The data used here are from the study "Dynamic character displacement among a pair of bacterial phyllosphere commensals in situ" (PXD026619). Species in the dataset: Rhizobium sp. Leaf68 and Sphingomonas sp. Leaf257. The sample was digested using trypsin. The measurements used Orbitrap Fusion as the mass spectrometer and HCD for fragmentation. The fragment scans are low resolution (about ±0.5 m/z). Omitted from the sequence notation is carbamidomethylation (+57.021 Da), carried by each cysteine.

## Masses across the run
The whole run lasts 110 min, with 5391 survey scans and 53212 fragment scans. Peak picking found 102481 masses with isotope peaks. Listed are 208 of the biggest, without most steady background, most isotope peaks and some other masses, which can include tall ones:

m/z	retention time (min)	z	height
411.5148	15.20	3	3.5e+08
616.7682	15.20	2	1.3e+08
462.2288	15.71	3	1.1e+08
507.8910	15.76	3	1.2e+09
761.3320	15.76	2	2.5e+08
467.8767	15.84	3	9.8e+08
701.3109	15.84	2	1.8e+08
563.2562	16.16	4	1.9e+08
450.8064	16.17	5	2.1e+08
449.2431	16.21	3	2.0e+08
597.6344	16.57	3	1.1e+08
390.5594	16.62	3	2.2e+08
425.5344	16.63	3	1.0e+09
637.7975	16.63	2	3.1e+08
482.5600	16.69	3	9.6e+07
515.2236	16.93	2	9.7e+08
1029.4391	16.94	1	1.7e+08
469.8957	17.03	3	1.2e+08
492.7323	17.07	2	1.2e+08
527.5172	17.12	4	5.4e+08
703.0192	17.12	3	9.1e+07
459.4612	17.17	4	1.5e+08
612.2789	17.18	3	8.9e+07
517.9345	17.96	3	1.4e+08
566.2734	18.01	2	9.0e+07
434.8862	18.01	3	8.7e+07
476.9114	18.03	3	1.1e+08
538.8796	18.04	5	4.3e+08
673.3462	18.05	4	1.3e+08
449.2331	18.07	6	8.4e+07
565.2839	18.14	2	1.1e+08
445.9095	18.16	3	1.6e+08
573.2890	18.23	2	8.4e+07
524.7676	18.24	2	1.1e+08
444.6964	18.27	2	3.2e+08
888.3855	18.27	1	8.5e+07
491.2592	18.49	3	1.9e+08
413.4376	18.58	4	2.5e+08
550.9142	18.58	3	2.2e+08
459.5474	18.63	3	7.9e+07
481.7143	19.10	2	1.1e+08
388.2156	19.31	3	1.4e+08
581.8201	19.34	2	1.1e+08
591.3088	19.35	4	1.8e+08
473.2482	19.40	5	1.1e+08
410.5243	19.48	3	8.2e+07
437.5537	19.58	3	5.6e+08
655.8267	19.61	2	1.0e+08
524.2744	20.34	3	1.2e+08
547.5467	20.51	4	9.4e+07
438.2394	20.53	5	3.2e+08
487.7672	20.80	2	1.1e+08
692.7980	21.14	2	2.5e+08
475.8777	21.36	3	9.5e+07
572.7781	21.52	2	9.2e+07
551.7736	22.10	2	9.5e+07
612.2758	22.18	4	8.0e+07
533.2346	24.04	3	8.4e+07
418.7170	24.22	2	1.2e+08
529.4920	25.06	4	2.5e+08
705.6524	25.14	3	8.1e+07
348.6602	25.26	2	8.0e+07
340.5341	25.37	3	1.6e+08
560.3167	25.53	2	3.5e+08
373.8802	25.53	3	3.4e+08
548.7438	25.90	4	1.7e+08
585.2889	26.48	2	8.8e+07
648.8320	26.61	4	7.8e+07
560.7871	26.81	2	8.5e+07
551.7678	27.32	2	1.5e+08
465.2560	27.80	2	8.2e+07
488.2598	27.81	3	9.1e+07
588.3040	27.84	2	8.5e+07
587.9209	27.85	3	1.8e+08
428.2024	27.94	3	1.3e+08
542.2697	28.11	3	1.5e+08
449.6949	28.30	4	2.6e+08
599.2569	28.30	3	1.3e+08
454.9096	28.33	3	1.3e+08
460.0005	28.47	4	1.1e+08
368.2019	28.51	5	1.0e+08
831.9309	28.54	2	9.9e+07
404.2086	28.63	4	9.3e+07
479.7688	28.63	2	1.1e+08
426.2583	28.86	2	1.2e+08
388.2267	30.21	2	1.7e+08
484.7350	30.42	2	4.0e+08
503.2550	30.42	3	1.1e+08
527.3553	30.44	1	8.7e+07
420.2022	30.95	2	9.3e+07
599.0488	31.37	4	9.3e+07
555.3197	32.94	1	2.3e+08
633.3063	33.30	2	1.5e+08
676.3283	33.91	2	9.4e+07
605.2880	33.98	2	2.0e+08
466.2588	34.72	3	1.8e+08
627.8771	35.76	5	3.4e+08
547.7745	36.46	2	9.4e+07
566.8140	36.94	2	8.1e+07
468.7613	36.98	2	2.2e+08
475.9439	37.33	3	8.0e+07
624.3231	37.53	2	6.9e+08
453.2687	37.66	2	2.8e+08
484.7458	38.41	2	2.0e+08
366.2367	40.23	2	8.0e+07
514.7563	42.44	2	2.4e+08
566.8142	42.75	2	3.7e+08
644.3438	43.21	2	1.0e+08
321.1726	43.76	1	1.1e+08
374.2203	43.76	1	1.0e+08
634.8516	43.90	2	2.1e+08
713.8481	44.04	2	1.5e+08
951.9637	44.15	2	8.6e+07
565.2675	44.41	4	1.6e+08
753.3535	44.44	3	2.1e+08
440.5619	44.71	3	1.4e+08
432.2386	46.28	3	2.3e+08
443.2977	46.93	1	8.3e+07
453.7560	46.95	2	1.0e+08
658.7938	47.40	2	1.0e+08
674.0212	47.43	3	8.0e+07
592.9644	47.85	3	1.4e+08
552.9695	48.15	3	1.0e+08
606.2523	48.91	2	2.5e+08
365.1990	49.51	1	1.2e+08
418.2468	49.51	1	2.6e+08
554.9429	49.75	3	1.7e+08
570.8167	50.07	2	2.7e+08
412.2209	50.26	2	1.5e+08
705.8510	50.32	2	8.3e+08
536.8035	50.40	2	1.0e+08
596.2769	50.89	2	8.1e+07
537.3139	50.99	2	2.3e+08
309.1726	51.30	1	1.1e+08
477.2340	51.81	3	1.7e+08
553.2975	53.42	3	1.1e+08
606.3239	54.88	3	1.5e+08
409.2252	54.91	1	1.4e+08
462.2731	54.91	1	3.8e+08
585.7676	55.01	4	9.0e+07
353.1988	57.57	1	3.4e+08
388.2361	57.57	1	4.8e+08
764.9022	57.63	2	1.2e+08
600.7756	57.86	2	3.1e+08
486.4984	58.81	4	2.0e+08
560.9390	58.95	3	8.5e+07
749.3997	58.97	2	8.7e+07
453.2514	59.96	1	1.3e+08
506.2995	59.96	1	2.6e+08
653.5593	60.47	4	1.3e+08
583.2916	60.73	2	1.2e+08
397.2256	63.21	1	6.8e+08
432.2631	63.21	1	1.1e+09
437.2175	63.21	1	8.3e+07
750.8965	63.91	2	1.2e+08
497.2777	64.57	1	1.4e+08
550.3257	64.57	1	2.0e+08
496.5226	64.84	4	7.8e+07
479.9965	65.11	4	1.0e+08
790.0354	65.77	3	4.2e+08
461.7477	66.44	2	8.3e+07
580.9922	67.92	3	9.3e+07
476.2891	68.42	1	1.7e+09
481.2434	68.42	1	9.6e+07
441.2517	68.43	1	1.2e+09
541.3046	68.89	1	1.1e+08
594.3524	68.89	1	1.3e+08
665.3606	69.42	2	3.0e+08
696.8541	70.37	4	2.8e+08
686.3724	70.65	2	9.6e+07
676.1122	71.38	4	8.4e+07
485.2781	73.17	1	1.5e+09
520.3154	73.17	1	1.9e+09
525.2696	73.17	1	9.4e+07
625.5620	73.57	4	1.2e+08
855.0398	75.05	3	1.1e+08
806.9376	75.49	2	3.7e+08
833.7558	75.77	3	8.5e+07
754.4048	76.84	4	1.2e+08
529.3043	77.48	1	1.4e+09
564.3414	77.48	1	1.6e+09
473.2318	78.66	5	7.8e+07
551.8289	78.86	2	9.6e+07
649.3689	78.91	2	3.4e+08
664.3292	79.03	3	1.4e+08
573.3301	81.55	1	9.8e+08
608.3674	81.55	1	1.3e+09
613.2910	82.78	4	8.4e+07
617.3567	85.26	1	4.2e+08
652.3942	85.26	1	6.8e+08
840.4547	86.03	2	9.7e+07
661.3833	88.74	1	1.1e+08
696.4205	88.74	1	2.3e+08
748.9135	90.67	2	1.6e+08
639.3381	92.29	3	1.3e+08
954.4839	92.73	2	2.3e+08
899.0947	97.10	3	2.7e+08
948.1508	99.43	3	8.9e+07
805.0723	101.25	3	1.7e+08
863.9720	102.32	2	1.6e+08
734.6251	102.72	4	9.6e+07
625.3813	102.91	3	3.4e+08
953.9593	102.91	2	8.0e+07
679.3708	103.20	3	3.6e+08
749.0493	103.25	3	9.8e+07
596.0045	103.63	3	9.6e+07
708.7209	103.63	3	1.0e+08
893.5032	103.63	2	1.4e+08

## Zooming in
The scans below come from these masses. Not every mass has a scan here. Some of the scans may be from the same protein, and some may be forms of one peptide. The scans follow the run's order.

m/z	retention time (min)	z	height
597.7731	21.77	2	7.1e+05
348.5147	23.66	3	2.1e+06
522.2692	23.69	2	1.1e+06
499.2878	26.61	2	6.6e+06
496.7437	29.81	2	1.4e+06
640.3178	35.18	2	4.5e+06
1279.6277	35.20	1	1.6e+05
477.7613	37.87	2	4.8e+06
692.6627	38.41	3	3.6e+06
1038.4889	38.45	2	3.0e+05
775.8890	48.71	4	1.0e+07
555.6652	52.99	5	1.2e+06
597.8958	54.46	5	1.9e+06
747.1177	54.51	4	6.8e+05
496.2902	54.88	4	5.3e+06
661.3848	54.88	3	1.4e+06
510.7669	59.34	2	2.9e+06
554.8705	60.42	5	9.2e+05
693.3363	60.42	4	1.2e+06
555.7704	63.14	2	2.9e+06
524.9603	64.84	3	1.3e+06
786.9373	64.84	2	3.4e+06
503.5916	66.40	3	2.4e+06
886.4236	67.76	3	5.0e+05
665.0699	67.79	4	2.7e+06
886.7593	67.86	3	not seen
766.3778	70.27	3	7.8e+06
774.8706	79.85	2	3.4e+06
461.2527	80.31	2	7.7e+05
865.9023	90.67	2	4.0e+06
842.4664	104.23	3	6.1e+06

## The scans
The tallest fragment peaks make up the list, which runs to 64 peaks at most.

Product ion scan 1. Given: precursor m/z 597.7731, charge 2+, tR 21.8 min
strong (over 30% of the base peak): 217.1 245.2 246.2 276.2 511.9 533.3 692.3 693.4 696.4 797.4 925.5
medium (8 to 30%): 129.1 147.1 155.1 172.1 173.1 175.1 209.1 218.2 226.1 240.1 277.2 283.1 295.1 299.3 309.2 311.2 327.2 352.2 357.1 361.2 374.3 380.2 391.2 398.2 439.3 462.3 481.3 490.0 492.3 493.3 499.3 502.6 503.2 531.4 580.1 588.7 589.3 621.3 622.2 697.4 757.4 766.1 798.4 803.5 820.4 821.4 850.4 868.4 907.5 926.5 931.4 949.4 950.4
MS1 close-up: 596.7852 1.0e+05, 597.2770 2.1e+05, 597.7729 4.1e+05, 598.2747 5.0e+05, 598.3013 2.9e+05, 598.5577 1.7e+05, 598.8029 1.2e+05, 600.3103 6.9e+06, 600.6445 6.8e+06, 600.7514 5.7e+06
Candidate sequences:
  DGPGATYATDAR: near certain, 99%
What each peak is:
175.1,y(1)
246.2,y(2)
361.2,y(3)
462.3,y(4)
533.3,y(5)
696.4,y(6)
797.4,y(7)
868.4,y(8)
925.5,y(9)
511.9,y(10)^2
173.1,b(2)
327.2,b(4)
398.2,b(5)
499.3,b(6)
949.4,b(10)
907.5,y(9)-H2O
155.1,b(2)-H2O
309.2,b(4)-H2O
380.2,b(5)-H2O
481.3,b(6)-H2O
931.4,b(10)-H2O
588.7,parent-H2O^2
697.4,y(6) iso1
798.4,y(7) iso1
926.5,y(9) iso1

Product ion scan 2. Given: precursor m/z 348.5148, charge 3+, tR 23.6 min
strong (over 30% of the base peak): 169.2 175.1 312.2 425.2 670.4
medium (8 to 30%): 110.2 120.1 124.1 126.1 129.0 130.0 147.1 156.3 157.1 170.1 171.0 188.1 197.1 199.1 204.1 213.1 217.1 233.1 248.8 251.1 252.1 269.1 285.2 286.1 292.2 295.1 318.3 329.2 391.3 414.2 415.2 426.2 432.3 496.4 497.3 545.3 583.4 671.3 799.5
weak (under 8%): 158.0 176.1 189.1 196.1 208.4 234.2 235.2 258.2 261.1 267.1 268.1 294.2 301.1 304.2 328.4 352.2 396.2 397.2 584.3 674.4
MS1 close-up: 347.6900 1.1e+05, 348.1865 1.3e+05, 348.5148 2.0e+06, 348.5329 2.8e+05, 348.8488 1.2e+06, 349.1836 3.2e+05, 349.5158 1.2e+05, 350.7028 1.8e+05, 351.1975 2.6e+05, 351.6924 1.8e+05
Candidate sequences:
  LMESSALHR: near certain, 99%
What each peak is:
175.1,y(1)
312.2,y(2)
425.2,y(3)
213.1,y(3)^2
496.4,y(4)
248.8,y(4)^2
583.4,y(5)
292.2,y(5)^2
670.4,y(6)
799.5,y(7)
294.2,y(2)-H2O
301.1,b(6)-H2O^2
217.1,a(2)
157.1,y(1)-H2O or y(2)^2
110.2,immonium H
426.2,y(3) iso1
497.3,y(4) iso1
584.3,y(5) iso1
671.3,y(6) iso1

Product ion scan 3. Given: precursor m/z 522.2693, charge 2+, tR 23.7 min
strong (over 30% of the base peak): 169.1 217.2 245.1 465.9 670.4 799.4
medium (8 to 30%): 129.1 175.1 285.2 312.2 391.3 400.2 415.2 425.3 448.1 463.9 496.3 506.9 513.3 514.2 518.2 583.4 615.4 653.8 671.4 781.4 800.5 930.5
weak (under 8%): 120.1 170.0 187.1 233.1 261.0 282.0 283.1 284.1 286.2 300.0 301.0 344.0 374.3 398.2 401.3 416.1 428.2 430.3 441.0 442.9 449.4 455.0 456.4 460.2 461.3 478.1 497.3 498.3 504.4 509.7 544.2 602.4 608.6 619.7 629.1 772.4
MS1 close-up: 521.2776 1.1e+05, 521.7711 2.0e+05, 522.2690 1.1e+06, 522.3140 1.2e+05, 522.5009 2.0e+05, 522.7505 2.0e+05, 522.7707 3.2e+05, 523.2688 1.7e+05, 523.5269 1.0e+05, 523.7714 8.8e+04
Same neutral mass as scan 2, in a different charge state and at about the same time. Shared peaks include scan 2's y(1), y(2), y(3), y(4), y(5), y(6) and y(7).
Candidate sequences:
  LMESSALHR: near certain, 99%
What each peak is:
175.1,y(1)
312.2,y(2)
425.3,y(3)
496.3,y(4)
583.4,y(5)
670.4,y(6)
799.4,y(7)
400.2,y(7)^2
930.5,y(8)
465.9,y(8)^2
245.1,b(2)
374.3,b(3)
781.4,y(7)-H2O
391.3,y(7)-H2O^2
217.2,a(2)
513.3,parent-H2O^2
497.3,y(4) iso1
671.4,y(6) iso1
800.5,y(7) iso1

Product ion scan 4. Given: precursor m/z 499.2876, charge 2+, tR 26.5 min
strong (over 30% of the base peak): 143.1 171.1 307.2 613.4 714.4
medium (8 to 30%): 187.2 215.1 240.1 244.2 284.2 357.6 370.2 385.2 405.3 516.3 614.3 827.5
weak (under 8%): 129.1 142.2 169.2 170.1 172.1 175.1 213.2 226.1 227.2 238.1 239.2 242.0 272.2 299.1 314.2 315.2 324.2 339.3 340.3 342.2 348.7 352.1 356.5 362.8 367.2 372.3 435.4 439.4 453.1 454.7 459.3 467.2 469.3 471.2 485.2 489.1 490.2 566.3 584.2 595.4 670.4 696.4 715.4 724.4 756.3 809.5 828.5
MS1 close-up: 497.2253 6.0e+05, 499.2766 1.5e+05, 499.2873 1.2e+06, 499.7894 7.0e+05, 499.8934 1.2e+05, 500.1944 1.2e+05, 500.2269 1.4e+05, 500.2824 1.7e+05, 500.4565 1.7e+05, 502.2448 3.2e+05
Candidate sequences:
  AVLTPGSGAPK: near certain, 99%
What each peak is:
244.2,y(2)
315.2,y(3)
372.3,y(4)
459.3,y(5)
516.3,y(6)
613.4,y(7)
307.2,y(7)^2
714.4,y(8)
357.6,y(8)^2
827.5,y(9)
171.1,b(2)
284.2,b(3)
385.2,b(4)
129.1,y(1)-H2O
226.1,y(2)-H2O
595.4,y(7)-H2O
696.4,y(8)-H2O
809.5,y(9)-H2O
405.3,y(9)-H2O^2
367.2,b(4)-H2O
143.1,a(2)
614.3,y(7) iso1
715.4,y(8) iso1
828.5,y(9) iso1

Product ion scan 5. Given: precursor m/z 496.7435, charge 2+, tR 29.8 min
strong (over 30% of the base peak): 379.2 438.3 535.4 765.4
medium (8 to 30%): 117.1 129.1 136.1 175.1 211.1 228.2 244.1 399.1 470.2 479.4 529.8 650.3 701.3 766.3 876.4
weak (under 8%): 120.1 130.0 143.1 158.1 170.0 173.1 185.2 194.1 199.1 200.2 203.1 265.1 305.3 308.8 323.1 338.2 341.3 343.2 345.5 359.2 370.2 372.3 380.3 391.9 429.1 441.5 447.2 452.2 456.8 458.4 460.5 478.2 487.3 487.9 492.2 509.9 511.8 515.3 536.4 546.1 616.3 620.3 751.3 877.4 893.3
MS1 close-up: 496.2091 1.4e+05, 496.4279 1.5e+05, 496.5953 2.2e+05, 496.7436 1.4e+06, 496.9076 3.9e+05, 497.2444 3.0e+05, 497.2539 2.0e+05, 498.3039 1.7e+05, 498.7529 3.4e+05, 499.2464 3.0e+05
Candidate sequences:
  VQDDGVGFR: near certain, 99%
What each peak is:
175.1,y(1)
379.2,y(3)
478.2,y(4)
535.4,y(5)
650.3,y(6)
765.4,y(7)
893.3,y(8)
447.2,y(8)^2
228.2,b(2)
343.2,b(3)
515.3,b(5)
158.1,y(1)-NH3
305.3,y(2)-NH3
876.4,y(8)-NH3
438.3,y(8)-H2O^2
211.1,b(2)-NH3
200.2,a(2)
487.3,a(5)
120.1,immonium F
380.3,y(3) iso1
536.4,y(5) iso1
766.3,y(7) iso1
877.4,y(8)-NH3 iso1

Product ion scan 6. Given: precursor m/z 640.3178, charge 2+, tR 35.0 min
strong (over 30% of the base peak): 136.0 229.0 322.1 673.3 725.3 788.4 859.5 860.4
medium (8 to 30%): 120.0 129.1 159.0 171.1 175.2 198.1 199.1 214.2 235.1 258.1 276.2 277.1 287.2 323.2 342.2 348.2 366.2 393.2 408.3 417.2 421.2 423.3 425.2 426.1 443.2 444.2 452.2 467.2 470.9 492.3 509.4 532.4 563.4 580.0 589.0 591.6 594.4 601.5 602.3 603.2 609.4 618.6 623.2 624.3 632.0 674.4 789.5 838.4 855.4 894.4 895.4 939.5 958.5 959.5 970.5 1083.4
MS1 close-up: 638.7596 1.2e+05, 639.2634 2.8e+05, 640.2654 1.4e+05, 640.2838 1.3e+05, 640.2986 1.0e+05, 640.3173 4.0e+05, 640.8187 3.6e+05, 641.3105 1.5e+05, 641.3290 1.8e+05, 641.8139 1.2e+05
Candidate sequences:
  TGYVADAGQIER: near certain, 99%
What each peak is:
175.2,y(1)
417.2,y(3)
602.3,y(5)
673.3,y(6)
788.4,y(7)
859.5,y(8)
159.0,b(2)
322.1,b(3)
421.2,b(4)
492.3,b(5)
959.5,b(10)-NH3
393.2,a(4)
958.5,y(9) or b(10)-H2O
136.0,immonium Y
603.2,y(5) iso1
674.4,y(6) iso1

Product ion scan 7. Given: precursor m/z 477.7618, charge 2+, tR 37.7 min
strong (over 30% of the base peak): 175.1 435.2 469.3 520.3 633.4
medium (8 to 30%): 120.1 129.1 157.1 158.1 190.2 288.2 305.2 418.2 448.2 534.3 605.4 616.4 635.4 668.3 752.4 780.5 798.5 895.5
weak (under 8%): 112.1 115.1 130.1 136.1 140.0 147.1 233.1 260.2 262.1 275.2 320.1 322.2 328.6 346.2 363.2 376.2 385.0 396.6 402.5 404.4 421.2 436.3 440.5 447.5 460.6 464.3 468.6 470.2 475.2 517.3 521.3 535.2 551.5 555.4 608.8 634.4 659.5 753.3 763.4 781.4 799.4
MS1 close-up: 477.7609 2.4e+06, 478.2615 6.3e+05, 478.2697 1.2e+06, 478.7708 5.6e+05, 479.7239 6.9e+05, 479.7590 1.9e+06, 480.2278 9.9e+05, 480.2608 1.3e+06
Candidate sequences:
  RYDVVFR: near certain, 99%
What each peak is:
175.1,y(1)
322.2,y(2)
421.2,y(3)
520.3,y(4)
635.4,y(5)
798.5,y(6)
320.1,b(2)
435.2,b(3)
534.3,b(4)
633.4,b(5)
780.5,b(6)
157.1,y(1)-H2O
305.2,y(2)-NH3
418.2,b(3)-NH3
517.3,b(4)-NH3
616.4,b(5)-NH3
763.4,b(6)-NH3
129.1,a(1)
605.4,a(5)
752.4,a(6)
120.1,immonium F
136.1,immonium Y
436.3,b(3) iso1
521.3,y(4) iso1
535.2,b(4) iso1
634.4,b(5) iso1
799.4,y(6) iso1

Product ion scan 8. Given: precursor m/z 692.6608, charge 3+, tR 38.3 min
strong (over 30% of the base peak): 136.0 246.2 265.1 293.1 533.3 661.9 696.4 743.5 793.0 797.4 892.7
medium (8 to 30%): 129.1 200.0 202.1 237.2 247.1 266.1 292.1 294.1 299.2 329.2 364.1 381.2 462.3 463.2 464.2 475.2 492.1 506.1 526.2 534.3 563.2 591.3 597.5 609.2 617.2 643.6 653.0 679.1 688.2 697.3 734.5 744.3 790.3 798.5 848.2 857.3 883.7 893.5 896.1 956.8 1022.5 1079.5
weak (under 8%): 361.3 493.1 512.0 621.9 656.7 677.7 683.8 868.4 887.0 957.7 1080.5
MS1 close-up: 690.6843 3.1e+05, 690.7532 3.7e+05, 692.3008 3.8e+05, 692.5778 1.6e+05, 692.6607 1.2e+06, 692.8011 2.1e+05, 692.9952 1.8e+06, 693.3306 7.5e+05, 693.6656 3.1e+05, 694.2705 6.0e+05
Relative to scan 1, this peptide measures about 881.43 Da heavier. Recurring here: that scan's y(2), y(3), y(4), y(5), y(6), y(7), y(8) and y(10)^2.
Candidate sequences:
  YEAQVYKDGPGATYATDAR: near certain, 99%
What each peak is:
246.2,y(2)
361.3,y(3)
462.3,y(4)
533.3,y(5)
696.4,y(6)
797.4,y(7)
868.4,y(8)
1022.5,y(10)
512.0,y(10)^2
1079.5,y(11)
661.9,y(13)^2
743.5,y(14)^2
793.0,y(15)^2
892.7,y(17)^2
956.8,y(18)^2
293.1,b(2)
364.1,b(3)
492.1,b(4)
591.3,b(5)
653.0,y(13)-H2O^2
734.5,y(14)-H2O^2
475.2,b(4)-NH3
265.1,a(2)
136.0,immonium Y
534.3,y(5) iso1
697.3,y(6) iso1
798.5,y(7) iso1
1080.5,y(11) iso1

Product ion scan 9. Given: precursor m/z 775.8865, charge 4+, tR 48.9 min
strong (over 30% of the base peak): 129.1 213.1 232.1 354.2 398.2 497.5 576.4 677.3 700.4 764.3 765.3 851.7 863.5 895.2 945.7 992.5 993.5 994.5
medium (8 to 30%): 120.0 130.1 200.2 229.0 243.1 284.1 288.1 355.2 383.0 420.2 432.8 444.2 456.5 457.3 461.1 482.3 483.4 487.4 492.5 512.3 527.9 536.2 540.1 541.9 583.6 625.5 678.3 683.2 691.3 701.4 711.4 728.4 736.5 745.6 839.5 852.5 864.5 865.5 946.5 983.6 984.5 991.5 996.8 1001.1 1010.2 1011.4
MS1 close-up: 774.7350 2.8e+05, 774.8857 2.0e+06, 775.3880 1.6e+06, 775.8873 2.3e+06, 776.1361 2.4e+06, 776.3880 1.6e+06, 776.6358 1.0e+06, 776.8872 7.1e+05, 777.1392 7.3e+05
Candidate sequences:
  FAKPAGQPDAVETSPN(+0.98)GQITVQVSTDNDGR: toss-up, 45%
  FAKPAGQPDAVETSPNGQITVQVSTDNDGR picked at isotope +1: long shot, 35%
Deamidation and a 13C precursor both add about 1 Da.
What each peak is, taking the likeliest candidate:
232.1,y(2)
461.1,y(4)
576.4,y(5)
677.3,y(6)
764.3,y(7)
863.5,y(8)
991.5,y(9)
745.6,y(14)^2
851.7,y(16)^2
895.2,y(17)^2
945.7,y(18)^2
1010.2,y(19)^2
700.4,b(7)
983.6,b(10)
492.5,b(10)^2
541.9,b(11)^2
1001.1,y(19)-H2O^2
444.2,y(4)-NH3 or b(4)
120.0,immonium F
678.3,y(6) iso1
701.4,b(7) iso1
765.3,y(7) iso1
864.5,y(8) iso1
984.5,b(10) iso1

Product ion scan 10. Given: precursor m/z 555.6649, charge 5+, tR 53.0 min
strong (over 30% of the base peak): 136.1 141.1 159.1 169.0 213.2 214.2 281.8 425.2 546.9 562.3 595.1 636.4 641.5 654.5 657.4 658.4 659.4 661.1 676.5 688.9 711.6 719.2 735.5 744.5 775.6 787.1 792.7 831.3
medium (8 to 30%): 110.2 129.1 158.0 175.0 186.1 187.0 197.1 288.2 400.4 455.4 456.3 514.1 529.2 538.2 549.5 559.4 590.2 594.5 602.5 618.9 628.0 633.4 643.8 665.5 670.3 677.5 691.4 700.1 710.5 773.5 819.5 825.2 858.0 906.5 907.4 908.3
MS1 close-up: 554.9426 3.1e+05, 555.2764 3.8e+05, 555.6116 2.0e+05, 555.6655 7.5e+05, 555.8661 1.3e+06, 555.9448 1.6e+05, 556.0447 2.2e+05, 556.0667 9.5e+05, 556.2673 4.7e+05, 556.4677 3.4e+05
Candidate sequences:
  VNADSSVSREWHEGQWMVNHHLR: very likely, 90%
What each peak is:
175.0,y(1)
288.2,y(2)
425.2,y(3)
562.3,y(4)
676.5,y(5)
775.6,y(6)
906.5,y(7)
792.7,y(19)^3
214.2,b(2)
400.4,b(4)
158.0,y(1)-NH3
197.1,b(2)-NH3
186.1,a(2)
110.2,immonium H
159.1,immonium W
677.5,y(5) iso1

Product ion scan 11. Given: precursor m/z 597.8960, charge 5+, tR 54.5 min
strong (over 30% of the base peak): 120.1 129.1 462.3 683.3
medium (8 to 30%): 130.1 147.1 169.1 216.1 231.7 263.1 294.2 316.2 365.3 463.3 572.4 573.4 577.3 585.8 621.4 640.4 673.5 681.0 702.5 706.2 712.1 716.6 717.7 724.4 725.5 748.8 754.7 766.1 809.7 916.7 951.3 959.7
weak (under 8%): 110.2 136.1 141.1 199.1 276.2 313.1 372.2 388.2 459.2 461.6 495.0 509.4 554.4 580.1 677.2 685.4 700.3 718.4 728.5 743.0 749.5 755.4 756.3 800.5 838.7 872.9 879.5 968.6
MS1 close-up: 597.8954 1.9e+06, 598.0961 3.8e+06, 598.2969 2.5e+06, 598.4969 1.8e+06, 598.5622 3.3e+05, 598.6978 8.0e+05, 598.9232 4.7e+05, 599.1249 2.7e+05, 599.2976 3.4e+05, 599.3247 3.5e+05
Candidate sequences:
  SKGVSLIGHHETGGAVSHYESQFDPAFK: near certain, 99%
What each peak is:
147.1,y(1)
294.2,y(2)
365.3,y(3)
462.3,y(4)
231.7,y(4)^2
577.3,y(5)
724.4,y(6)
728.5,y(12)^2
216.1,b(2)
372.2,b(4)
459.2,b(5)
572.4,b(6)
685.4,b(7)
879.5,b(9)
573.4,b(11)^2
681.0,b(14)^2
716.6,b(15)^2
766.1,b(16)^2
809.7,b(17)^2
585.8,b(18)^3
959.7,b(19)^2
683.3,b(20)^3
712.1,b(21)^3
129.1,y(1)-H2O
276.2,y(2)-H2O
199.1,b(2)-NH3
554.4,b(6)-H2O
800.5,b(17)-H2O^2
748.8,y(20)^3 or b(22)-H2O^3
110.2,immonium H
120.1,immonium F
136.1,immonium Y
463.3,y(4) iso1

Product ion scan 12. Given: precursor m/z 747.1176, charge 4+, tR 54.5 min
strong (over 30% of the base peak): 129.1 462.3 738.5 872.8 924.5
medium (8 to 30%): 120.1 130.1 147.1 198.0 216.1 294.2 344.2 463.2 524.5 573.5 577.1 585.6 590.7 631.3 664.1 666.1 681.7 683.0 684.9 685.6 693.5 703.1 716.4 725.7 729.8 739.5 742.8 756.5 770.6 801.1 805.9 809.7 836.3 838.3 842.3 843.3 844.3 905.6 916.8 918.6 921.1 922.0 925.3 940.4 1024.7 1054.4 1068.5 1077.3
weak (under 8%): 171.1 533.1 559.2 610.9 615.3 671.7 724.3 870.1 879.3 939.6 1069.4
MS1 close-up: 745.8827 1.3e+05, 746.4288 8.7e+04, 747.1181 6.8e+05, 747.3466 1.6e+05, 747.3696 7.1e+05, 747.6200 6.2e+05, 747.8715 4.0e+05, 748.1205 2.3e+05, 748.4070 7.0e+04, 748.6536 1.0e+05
The same neutral mass as scan 11, in a different charge state and at about the same time. The peaks in common include scan 11's b(7), b(9), b(11)^2, b(15)^2, b(17)^2, y(1), y(2) and y(4).
Candidate sequences:
  SKGVSLIGHHETGGAVSHYESQFDPAFK: near certain, 99%
What each peak is:
147.1,y(1)
294.2,y(2)
462.3,y(4)
939.6,y(8)
1068.5,y(9)
684.9,y(11)^2
921.1,y(17)^2
1054.4,y(19)^2
924.5,y(26)^3
216.1,b(2)
685.6,b(7)
879.3,b(9)
573.5,b(11)^2
716.4,b(15)^2
809.7,b(17)^2
129.1,y(1)-H2O
559.2,y(5)-H2O
671.7,b(14)-H2O^2
842.3,y(15)^2 or b(24)^3
120.1,immonium F
463.2,y(4) iso1
1069.4,y(9) iso1

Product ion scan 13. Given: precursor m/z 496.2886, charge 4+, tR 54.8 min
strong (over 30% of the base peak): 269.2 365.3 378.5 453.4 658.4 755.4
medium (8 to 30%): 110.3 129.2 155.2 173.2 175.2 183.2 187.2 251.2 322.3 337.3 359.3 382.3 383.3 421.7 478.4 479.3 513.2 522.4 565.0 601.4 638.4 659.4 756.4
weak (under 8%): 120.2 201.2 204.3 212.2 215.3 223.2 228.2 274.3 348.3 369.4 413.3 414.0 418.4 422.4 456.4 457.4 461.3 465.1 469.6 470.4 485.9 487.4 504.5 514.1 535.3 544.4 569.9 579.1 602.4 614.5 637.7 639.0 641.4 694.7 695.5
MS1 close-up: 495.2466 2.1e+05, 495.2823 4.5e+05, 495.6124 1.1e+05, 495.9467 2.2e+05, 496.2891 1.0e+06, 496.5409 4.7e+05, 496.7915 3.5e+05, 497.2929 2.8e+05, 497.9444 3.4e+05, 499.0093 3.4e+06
Candidate sequences:
  VKKGDTLTLSLAPGGGQAIR: near certain, 99%
What each peak is:
175.2,y(1)
359.3,y(3)
487.4,y(4)
544.4,y(5)
601.4,y(6)
658.4,y(7)
755.4,y(8)
378.5,y(8)^2
228.2,b(2)
413.3,b(4)
522.4,b(10)^2
579.1,b(11)^2
614.5,b(12)^2
641.4,y(7)-NH3
602.4,y(6) iso1
659.4,y(7) iso1
756.4,y(8) iso1

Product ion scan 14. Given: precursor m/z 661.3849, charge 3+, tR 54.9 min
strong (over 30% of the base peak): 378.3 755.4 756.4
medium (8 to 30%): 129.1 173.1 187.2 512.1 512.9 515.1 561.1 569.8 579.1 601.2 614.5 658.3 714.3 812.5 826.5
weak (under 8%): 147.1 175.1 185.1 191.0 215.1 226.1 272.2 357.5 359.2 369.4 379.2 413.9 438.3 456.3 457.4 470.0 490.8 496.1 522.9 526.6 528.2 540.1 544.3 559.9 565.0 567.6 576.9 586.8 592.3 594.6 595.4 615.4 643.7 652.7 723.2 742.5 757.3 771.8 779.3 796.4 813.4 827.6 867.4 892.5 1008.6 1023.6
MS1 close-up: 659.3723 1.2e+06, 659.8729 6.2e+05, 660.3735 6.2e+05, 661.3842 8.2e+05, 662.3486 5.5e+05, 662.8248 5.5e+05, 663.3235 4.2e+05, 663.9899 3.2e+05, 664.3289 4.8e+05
Same neutral mass as scan 13, in a different charge state and at about the same time. The peaks in common include that scan's b(12)^2, y(1), y(3), y(5), y(6), y(7), y(8) and y(8)^2.
Candidate sequences:
  VKKGDTLTLSLAPGGGQAIR: near certain, 99%
What each peak is:
175.1,y(1)
359.2,y(3)
544.3,y(5)
601.2,y(6)
658.3,y(7)
755.4,y(8)
378.3,y(8)^2
826.5,y(9)
742.5,b(7)
579.1,b(11)^2
614.5,b(12)^2
812.5,b(17)^2
756.4,y(8) iso1
827.6,y(9) iso1

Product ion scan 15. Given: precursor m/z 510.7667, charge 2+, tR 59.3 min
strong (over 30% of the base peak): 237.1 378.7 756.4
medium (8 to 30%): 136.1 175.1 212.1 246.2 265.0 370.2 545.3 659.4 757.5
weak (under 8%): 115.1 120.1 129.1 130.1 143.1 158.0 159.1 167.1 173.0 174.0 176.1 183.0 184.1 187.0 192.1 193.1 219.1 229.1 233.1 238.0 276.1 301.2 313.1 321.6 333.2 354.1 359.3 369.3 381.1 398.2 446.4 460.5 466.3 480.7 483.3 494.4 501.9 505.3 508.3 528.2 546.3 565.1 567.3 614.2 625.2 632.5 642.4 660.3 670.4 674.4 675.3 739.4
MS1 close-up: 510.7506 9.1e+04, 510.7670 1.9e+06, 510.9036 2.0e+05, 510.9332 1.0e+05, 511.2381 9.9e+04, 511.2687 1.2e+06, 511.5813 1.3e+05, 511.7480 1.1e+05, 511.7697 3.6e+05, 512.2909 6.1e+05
Candidate sequences:
  TYPNWLAR: near certain, 99%
What each peak is:
175.1,y(1)
246.2,y(2)
359.3,y(3)
545.3,y(4)
659.4,y(5)
756.4,y(6)
378.7,y(6)^2
265.0,b(2)
642.4,y(5)-NH3
739.4,y(6)-NH3
237.1,a(2)
136.1,immonium Y
159.1,immonium W
546.3,y(4) iso1
660.3,y(5) iso1
757.5,y(6) iso1

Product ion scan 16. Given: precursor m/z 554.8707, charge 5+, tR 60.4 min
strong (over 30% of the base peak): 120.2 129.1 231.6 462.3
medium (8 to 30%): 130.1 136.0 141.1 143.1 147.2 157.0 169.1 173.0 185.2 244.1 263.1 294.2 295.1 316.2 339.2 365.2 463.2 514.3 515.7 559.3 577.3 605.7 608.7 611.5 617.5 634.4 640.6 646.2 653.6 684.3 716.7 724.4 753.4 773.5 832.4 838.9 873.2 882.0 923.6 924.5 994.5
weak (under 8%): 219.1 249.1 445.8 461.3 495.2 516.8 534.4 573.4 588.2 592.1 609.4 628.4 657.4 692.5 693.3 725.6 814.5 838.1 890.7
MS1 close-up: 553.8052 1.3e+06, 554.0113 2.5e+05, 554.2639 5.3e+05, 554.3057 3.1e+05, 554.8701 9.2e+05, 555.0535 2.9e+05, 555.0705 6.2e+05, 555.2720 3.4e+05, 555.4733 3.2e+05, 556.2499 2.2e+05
Compared with scan 12, this peptide measures about 215.12 Da lighter. Recurring here: scan 12's y(1), y(2) and y(4). Shifted by that mass: scan 12's y(8) to 724.4 (y(6) here).
Candidate sequences:
  GVSLIGHHETGGAVSHYESQFDPAFK: near certain, 99%
What each peak is:
147.2,y(1)
294.2,y(2)
365.2,y(3)
462.3,y(4)
231.6,y(4)^2
577.3,y(5)
724.4,y(6)
657.4,y(18)^3
157.0,b(2)
244.1,b(3)
573.4,b(12)^2
640.6,b(19)^3
559.3,y(5)-H2O
339.2,b(4)-H2O
129.1,a(2) or y(1)-H2O
120.2,immonium F
136.0,immonium Y
463.2,y(4) iso1
725.6,y(6) iso1

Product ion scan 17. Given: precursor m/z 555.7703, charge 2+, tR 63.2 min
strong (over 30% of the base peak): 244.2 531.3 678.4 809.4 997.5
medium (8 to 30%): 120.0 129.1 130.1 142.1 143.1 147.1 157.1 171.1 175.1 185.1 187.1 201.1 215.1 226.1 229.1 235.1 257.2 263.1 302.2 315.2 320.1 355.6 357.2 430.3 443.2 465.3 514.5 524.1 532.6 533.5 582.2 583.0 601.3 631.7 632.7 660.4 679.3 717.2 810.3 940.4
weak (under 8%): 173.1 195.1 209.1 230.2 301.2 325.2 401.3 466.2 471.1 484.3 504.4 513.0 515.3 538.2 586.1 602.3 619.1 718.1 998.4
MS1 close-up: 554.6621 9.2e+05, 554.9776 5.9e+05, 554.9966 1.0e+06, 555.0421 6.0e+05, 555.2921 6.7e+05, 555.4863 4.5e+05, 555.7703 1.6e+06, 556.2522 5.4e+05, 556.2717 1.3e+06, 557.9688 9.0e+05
Candidate sequences:
  LGMMFTDAPK: near certain, 99%
What each peak is:
147.1,y(1)
244.2,y(2)
315.2,y(3)
430.3,y(4)
531.3,y(5)
678.4,y(6)
809.4,y(7)
940.4,y(8)
997.5,y(9)
171.1,b(2)
302.2,b(3)
129.1,y(1)-H2O
226.1,y(2)-H2O
143.1,a(2)
120.0,immonium F
679.3,y(6) iso1
810.3,y(7) iso1
998.4,y(9) iso1

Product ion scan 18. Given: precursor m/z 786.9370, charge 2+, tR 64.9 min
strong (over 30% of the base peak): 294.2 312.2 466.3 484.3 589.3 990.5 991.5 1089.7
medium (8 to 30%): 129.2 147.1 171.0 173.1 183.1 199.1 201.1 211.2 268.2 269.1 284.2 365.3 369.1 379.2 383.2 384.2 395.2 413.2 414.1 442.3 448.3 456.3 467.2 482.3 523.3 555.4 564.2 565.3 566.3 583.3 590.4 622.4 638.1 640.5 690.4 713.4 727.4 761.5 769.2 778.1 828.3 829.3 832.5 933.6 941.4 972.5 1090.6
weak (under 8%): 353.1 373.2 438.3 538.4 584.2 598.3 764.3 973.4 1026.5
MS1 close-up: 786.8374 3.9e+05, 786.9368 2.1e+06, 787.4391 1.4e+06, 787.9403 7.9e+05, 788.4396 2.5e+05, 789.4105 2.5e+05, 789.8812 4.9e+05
Candidate sequences:
  TPITAVGTAATPITMK: near certain, 99%
What each peak is:
147.1,y(1)
379.2,y(3)
589.3,y(5)
690.4,y(6)
761.5,y(7)
832.5,y(8)
933.6,y(9)
990.5,y(10)
1089.7,y(11)
199.1,b(2)
312.2,b(3)
413.2,b(4)
484.3,b(5)
583.3,b(6)
640.5,b(7)
129.2,y(1)-H2O
294.2,b(3)-H2O
395.2,b(4)-H2O
466.3,b(5)-H2O
565.3,b(6)-H2O
622.4,b(7)-H2O
284.2,a(3)
456.3,a(5)
555.4,a(6)
778.1,parent-H2O^2
467.2,b(5)-H2O iso1
566.3,b(6)-H2O iso1
584.2,b(6) iso1
590.4,y(5) iso1
991.5,y(10) iso1
1090.6,y(11) iso1

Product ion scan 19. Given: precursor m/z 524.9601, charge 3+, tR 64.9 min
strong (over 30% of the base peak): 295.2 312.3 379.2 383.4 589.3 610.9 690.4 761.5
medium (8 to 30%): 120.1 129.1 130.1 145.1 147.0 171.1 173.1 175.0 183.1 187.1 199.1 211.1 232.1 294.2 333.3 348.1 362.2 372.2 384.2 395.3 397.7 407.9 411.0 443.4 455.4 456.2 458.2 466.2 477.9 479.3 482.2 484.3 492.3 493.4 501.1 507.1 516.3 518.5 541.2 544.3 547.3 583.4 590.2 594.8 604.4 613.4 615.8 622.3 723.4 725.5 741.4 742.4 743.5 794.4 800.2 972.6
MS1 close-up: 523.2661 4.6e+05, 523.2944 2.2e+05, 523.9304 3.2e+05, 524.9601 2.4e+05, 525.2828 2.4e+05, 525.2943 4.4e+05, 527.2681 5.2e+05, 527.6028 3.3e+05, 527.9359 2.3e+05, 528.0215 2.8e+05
The same neutral mass as scan 18, in a different charge state and at about the same time. The peaks in common include scan 18's b(3), b(5), b(6), y(1), y(3), y(5), y(6) and y(7).
Candidate sequences:
  TPITAVGTAATPITMK: near certain, 99%
What each peak is:
147.0,y(1)
379.2,y(3)
492.3,y(4)
589.3,y(5)
295.2,y(5)^2
690.4,y(6)
761.5,y(7)
199.1,b(2)
312.3,b(3)
484.3,b(5)
583.4,b(6)
741.4,b(8)
129.1,y(1)-H2O
743.5,y(7)-H2O
294.2,b(3)-H2O
395.3,b(4)-H2O
466.2,b(5)-H2O
723.4,b(8)-H2O
794.4,b(9)-H2O
397.7,b(9)-H2O^2
456.2,a(5)
362.2,b(8)-H2O^2 or y(3)-NH3
622.3,b(7)-H2O or y(13)-H2O^2
590.2,y(5) iso1

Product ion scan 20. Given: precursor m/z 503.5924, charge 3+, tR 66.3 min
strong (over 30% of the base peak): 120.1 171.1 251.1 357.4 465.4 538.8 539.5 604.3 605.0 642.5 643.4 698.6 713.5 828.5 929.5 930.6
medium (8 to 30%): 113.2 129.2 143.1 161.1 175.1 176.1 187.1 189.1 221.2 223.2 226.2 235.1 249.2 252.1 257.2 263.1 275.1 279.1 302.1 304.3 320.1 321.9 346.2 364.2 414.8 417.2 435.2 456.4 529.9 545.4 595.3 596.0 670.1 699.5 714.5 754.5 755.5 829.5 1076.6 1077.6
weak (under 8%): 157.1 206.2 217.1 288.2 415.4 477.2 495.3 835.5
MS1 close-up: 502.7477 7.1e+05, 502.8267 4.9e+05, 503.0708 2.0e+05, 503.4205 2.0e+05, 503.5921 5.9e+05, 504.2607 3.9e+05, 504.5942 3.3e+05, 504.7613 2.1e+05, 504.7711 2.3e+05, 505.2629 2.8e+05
Compared with scan 17, the neutral mass is about 398.23 Da heavier. Recurring here: that scan's b(2) and b(3). Moved by the same mass: that scan's y(1) to 545.4 (y(4) here), y(2) to 642.5 (y(5) here), y(3) to 713.5 (y(6) here), y(4) to 828.5 (y(7) here), y(5) to 929.5 (y(8) here).
Candidate sequences:
  LGMMFTDAPKIER: near certain, 99%
What each peak is:
175.1,y(1)
304.3,y(2)
417.2,y(3)
545.4,y(4)
642.5,y(5)
321.9,y(5)^2
713.5,y(6)
357.4,y(6)^2
828.5,y(7)
414.8,y(7)^2
929.5,y(8)
465.4,y(8)^2
1076.6,y(9)
538.8,y(9)^2
604.3,y(10)^2
670.1,y(11)^2
698.6,y(12)^2
171.1,b(2)
302.1,b(3)
217.1,b(4)^2
157.1,y(1)-H2O
456.4,y(8)-H2O^2
529.9,y(9)-H2O^2
143.1,a(2)
120.1,immonium F
643.4,y(5) iso1
714.5,y(6) iso1
829.5,y(7) iso1
930.6,y(8) iso1
1077.6,y(9) iso1

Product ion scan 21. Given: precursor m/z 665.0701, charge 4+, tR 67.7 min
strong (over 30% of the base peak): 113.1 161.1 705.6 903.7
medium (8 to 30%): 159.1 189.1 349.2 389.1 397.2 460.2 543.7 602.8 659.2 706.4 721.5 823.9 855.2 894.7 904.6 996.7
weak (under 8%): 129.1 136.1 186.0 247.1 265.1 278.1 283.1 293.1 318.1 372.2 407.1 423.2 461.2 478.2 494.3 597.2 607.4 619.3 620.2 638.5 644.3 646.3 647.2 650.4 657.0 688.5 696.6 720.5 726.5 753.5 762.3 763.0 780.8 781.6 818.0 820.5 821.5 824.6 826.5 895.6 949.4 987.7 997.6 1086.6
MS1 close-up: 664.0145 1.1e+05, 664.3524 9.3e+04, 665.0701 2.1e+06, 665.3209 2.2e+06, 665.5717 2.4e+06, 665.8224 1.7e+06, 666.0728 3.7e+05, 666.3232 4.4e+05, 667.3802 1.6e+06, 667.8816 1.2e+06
Candidate sequences:
  GMEYNAWPGKNPPEHEVNLAFTR: near certain, 99%
What each peak is:
423.2,y(3)
494.3,y(4)
607.4,y(5)
721.5,y(6)
820.5,y(7)
1086.6,y(9)
543.7,y(9)^2
657.0,y(11)^2
705.6,y(12)^2
826.5,y(14)^2
903.7,y(16)^2
602.8,y(16)^3
996.7,y(17)^2
823.9,y(21)^3
189.1,b(2)
318.1,b(3)
894.7,y(16)-H2O^2
161.1,a(2)
855.2,y(15)^2 or b(15)^2
136.1,immonium Y
159.1,immonium W
821.5,y(7) iso1

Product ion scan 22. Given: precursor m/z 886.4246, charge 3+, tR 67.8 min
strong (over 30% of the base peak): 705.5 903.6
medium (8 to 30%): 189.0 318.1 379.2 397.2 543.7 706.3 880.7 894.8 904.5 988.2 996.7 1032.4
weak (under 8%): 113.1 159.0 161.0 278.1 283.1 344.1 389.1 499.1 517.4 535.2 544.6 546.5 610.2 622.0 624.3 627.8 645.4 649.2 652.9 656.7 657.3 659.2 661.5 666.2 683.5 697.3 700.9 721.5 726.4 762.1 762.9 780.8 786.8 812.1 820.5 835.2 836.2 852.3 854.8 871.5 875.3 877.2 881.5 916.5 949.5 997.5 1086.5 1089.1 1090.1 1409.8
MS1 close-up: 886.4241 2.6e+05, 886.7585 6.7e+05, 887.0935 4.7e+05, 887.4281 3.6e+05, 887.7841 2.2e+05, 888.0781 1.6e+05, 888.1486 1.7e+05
Same neutral mass as scan 21, at another charge and at about the same time. Shared peaks include scan 21's b(3), y(6), y(7), y(9), y(9)^2, y(12)^2, y(16)^2 and y(17)^2.
Candidate sequences:
  GMEYNAWPGKNPPEHEVNLAFTR: near certain, 99%
What each peak is:
721.5,y(6)
820.5,y(7)
1086.5,y(9)
543.7,y(9)^2
1409.8,y(12)
705.5,y(12)^2
903.6,y(16)^2
996.7,y(17)^2
1032.4,y(18)^2
1089.1,y(19)^2
189.0,b(2)
318.1,b(3)
666.2,b(6)
852.3,b(7)
649.2,b(6)-NH3
161.0,a(2)
894.8,y(16)-H2O^2 or y(16)-NH3^2
880.7,parent-H2O^3
159.0,immonium W

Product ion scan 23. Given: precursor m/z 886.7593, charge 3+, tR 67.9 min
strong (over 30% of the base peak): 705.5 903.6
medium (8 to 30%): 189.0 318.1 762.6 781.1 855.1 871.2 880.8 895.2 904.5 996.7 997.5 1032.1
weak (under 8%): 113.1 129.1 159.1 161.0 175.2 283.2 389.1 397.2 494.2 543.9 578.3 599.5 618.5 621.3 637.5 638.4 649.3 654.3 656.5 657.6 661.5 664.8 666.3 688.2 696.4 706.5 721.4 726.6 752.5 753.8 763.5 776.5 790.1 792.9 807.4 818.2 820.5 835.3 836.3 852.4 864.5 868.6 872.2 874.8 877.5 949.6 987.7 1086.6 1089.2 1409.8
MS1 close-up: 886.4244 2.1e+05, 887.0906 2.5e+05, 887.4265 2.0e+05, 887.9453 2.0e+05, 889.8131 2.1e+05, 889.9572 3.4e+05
Candidate sequences:
  GMEYNAWPGKNPPEHEVNLAFTR picked at isotope +1: near certain, 99%
What each peak is:
175.2,y(1)
494.2,y(4)
721.4,y(6)
820.5,y(7)
949.6,y(8)
1086.6,y(9)
543.9,y(9)^2
1409.8,y(12)
705.5,y(12)^2
762.6,y(13)^2
903.6,y(16)^2
996.7,y(17)^2
1032.1,y(18)^2
1089.2,y(19)^2
781.1,y(20)^3
189.0,b(2)
318.1,b(3)
666.3,b(6)
852.4,b(7)
696.4,y(12)-H2O^2
895.2,y(16)-NH3^2
578.3,b(5)-NH3
161.0,a(2)
855.1,y(15)^2 or b(15)^2
880.8,parent-H2O^3
159.1,immonium W

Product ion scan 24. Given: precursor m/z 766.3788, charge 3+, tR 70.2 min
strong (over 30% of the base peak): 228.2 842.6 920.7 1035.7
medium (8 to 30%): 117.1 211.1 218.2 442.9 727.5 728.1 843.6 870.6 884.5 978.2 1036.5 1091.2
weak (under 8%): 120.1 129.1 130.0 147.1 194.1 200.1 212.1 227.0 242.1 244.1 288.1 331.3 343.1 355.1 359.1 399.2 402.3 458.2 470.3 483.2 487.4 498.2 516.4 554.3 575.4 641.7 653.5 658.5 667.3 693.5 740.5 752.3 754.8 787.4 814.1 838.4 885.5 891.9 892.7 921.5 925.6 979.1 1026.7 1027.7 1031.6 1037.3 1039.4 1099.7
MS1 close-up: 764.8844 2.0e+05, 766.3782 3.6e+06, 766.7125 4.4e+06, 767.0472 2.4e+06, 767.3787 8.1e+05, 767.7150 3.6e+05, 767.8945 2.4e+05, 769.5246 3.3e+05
Against scan 5, this peptide measures about 1304.64 Da heavier. Shared peaks include that scan's b(2) and b(3). Shifted by that mass, divided by the ion's charge: scan 5's y(8)^2 to 1099.7 (y(19)^2 here).
Candidate sequences:
  VQDDGVGFRYEFPEQQALAK: near certain, 99%
What each peak is:
147.1,y(1)
218.2,y(2)
331.3,y(3)
402.3,y(4)
658.5,y(6)
787.4,y(7)
884.5,y(8)
442.9,y(8)^2
1031.6,y(9)
740.5,y(12)^2
814.1,y(13)^2
842.6,y(14)^2
891.9,y(15)^2
920.7,y(16)^2
978.2,y(17)^2
1035.7,y(18)^2
1099.7,y(19)^2
228.2,b(2)
343.1,b(3)
458.2,b(4)
129.1,y(1)-H2O
727.5,y(19)-H2O^3
211.1,b(2)-NH3
498.2,b(5)-NH3
120.1,immonium F
885.5,y(8) iso1

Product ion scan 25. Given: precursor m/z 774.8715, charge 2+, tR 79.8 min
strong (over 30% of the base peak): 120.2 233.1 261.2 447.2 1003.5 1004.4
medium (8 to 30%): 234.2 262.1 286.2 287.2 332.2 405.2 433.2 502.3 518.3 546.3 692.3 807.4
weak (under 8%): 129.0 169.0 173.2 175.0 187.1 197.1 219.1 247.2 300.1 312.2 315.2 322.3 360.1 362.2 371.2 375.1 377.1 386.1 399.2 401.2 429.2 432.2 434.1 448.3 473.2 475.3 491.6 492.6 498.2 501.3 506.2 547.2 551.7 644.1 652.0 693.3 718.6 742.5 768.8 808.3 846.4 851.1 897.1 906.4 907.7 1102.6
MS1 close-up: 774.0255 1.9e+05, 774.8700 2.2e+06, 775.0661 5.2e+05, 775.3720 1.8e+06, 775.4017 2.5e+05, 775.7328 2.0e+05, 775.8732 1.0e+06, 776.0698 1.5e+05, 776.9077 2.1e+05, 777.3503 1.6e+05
Candidate sequences:
  FIADVPVDWEDSR: near certain, 99%
What each peak is:
175.0,y(1)
262.1,y(2)
377.1,y(3)
506.2,y(4)
692.3,y(5)
807.4,y(6)
906.4,y(7)
1003.5,y(8)
502.3,y(8)^2
1102.6,y(9)
261.2,b(2)
332.2,b(3)
447.2,b(4)
546.3,b(5)
742.5,b(7)
360.1,y(3)-NH3
429.2,b(4)-H2O
233.1,a(2)
518.3,a(5)
448.3,b(4) iso1
547.2,b(5) iso1
693.3,y(5) iso1
808.3,y(6) iso1
1004.4,y(8) iso1

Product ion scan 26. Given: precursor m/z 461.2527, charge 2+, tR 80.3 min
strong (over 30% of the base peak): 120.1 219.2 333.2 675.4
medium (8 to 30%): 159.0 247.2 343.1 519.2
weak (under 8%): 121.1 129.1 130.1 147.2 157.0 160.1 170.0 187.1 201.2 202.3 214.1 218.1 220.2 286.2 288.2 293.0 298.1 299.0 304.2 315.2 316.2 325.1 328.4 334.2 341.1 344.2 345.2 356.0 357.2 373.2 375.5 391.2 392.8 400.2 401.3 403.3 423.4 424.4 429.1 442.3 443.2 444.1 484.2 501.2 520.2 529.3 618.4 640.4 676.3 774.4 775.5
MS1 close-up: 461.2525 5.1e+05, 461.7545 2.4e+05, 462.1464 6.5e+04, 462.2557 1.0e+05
Candidate sequences:
  FVGVWWK: near certain, 99%
What each peak is:
147.2,y(1)
333.2,y(2)
519.2,y(3)
618.4,y(4)
675.4,y(5)
774.4,y(6)
247.2,b(2)
304.2,b(3)
129.1,y(1)-H2O
315.2,y(2)-H2O
316.2,y(2)-NH3
501.2,y(3)-H2O
219.2,a(2)
159.0,immonium W
520.2,y(3) iso1
676.3,y(5) iso1

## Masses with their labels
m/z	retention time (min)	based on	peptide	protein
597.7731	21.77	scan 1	DGPGATYATDAR	Glycoside hydrolase family 97 protein (A0A7Y7QT96)
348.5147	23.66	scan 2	LMESSALHR	Glycoside hydrolase family 97 protein (A0A7Y7QT96)
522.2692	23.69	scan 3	LMESSALHR	Glycoside hydrolase family 97 protein (A0A7Y7QT96)
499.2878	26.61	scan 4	AVLTPGSGAPK	Glycoside hydrolase family 97 protein (A0A7Y7QT96)
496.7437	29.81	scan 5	VQDDGVGFR	Glycoside hydrolase family 97 protein (A0A7Y7QT96)
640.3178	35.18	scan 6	TGYVADAGQIER	Glycoside hydrolase family 97 protein (A0A7Y7QT96)
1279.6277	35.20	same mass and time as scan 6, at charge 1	TGYVADAGQIER	Glycoside hydrolase family 97 protein (A0A7Y7QT96)
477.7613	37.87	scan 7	RYDVVFR	Glycoside hydrolase family 97 protein (A0A7Y7QT96)
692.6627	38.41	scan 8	YEAQVYKDGPGATYATDAR	Glycoside hydrolase family 97 protein (A0A7Y7QT96)
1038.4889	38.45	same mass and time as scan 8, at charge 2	YEAQVYKDGPGATYATDAR	Glycoside hydrolase family 97 protein (A0A7Y7QT96)
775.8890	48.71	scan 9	FAKPAGQPDAVETSPN(+0.98)GQITVQVSTDNDGR (only a guess)	Glycoside hydrolase family 97 protein (A0A7Y7QT96), if the peptide is right
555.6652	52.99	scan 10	VNADSSVSREWHEGQWMVNHHLR	a variant or close relative of Glycoside hydrolase family 97 protein (A0A7Y7QT96)
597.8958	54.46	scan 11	SKGVSLIGHHETGGAVSHYESQFDPAFK	Glycoside hydrolase family 97 protein (A0A7Y7QT96)
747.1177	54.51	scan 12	SKGVSLIGHHETGGAVSHYESQFDPAFK	Glycoside hydrolase family 97 protein (A0A7Y7QT96)
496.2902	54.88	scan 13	VKKGDTLTLSLAPGGGQAIR	Glycoside hydrolase family 97 protein (A0A7Y7QT96)
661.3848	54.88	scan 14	VKKGDTLTLSLAPGGGQAIR	Glycoside hydrolase family 97 protein (A0A7Y7QT96)
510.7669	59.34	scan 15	TYPNWLAR	Glycoside hydrolase family 97 protein (A0A7Y7QT96)
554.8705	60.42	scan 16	GVSLIGHHETGGAVSHYESQFDPAFK	Glycoside hydrolase family 97 protein (A0A7Y7QT96)
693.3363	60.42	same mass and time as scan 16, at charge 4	GVSLIGHHETGGAVSHYESQFDPAFK	Glycoside hydrolase family 97 protein (A0A7Y7QT96)
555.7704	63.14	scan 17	LGMMFTDAPK	Glycoside hydrolase family 97 protein (A0A7Y7QT96)
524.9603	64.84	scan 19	TPITAVGTAATPITMK	Glycoside hydrolase family 97 protein (A0A7Y7QT96)
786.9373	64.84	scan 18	TPITAVGTAATPITMK	Glycoside hydrolase family 97 protein (A0A7Y7QT96)
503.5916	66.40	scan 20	LGMMFTDAPKIER	Glycoside hydrolase family 97 protein (A0A7Y7QT96)
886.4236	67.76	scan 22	GMEYNAWPGKNPPEHEVNLAFTR	Glycoside hydrolase family 97 protein (A0A7Y7QT96)
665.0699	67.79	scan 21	GMEYNAWPGKNPPEHEVNLAFTR	Glycoside hydrolase family 97 protein (A0A7Y7QT96)
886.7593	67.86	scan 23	GMEYNAWPGKNPPEHEVNLAFTR picked at isotope +1	Glycoside hydrolase family 97 protein (A0A7Y7QT96)
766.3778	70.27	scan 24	VQDDGVGFRYEFPEQQALAK	a variant or close relative of Glycoside hydrolase family 97 protein (A0A7Y7QT96)
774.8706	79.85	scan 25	FIADVPVDWEDSR	Glycoside hydrolase family 97 protein (A0A7Y7QT96)
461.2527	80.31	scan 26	FVGVWWK	Glycoside hydrolase family 97 protein (A0A7Y7QT96)
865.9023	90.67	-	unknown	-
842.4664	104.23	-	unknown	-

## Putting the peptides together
- Scans 1, 2, 3, 4, 5, 6, 7, 8, 10, 11, 12, 13, 14, 15, 16, 17, 18, 19, 20, 21, 22, 23, 24, 25 and 26: 19 peptides of Glycoside hydrolase family 97 protein (HKX05_02035, A0A7Y7QT96, Sphingomonas sanguinis) or of its close relatives. Scan 9 may belong here too.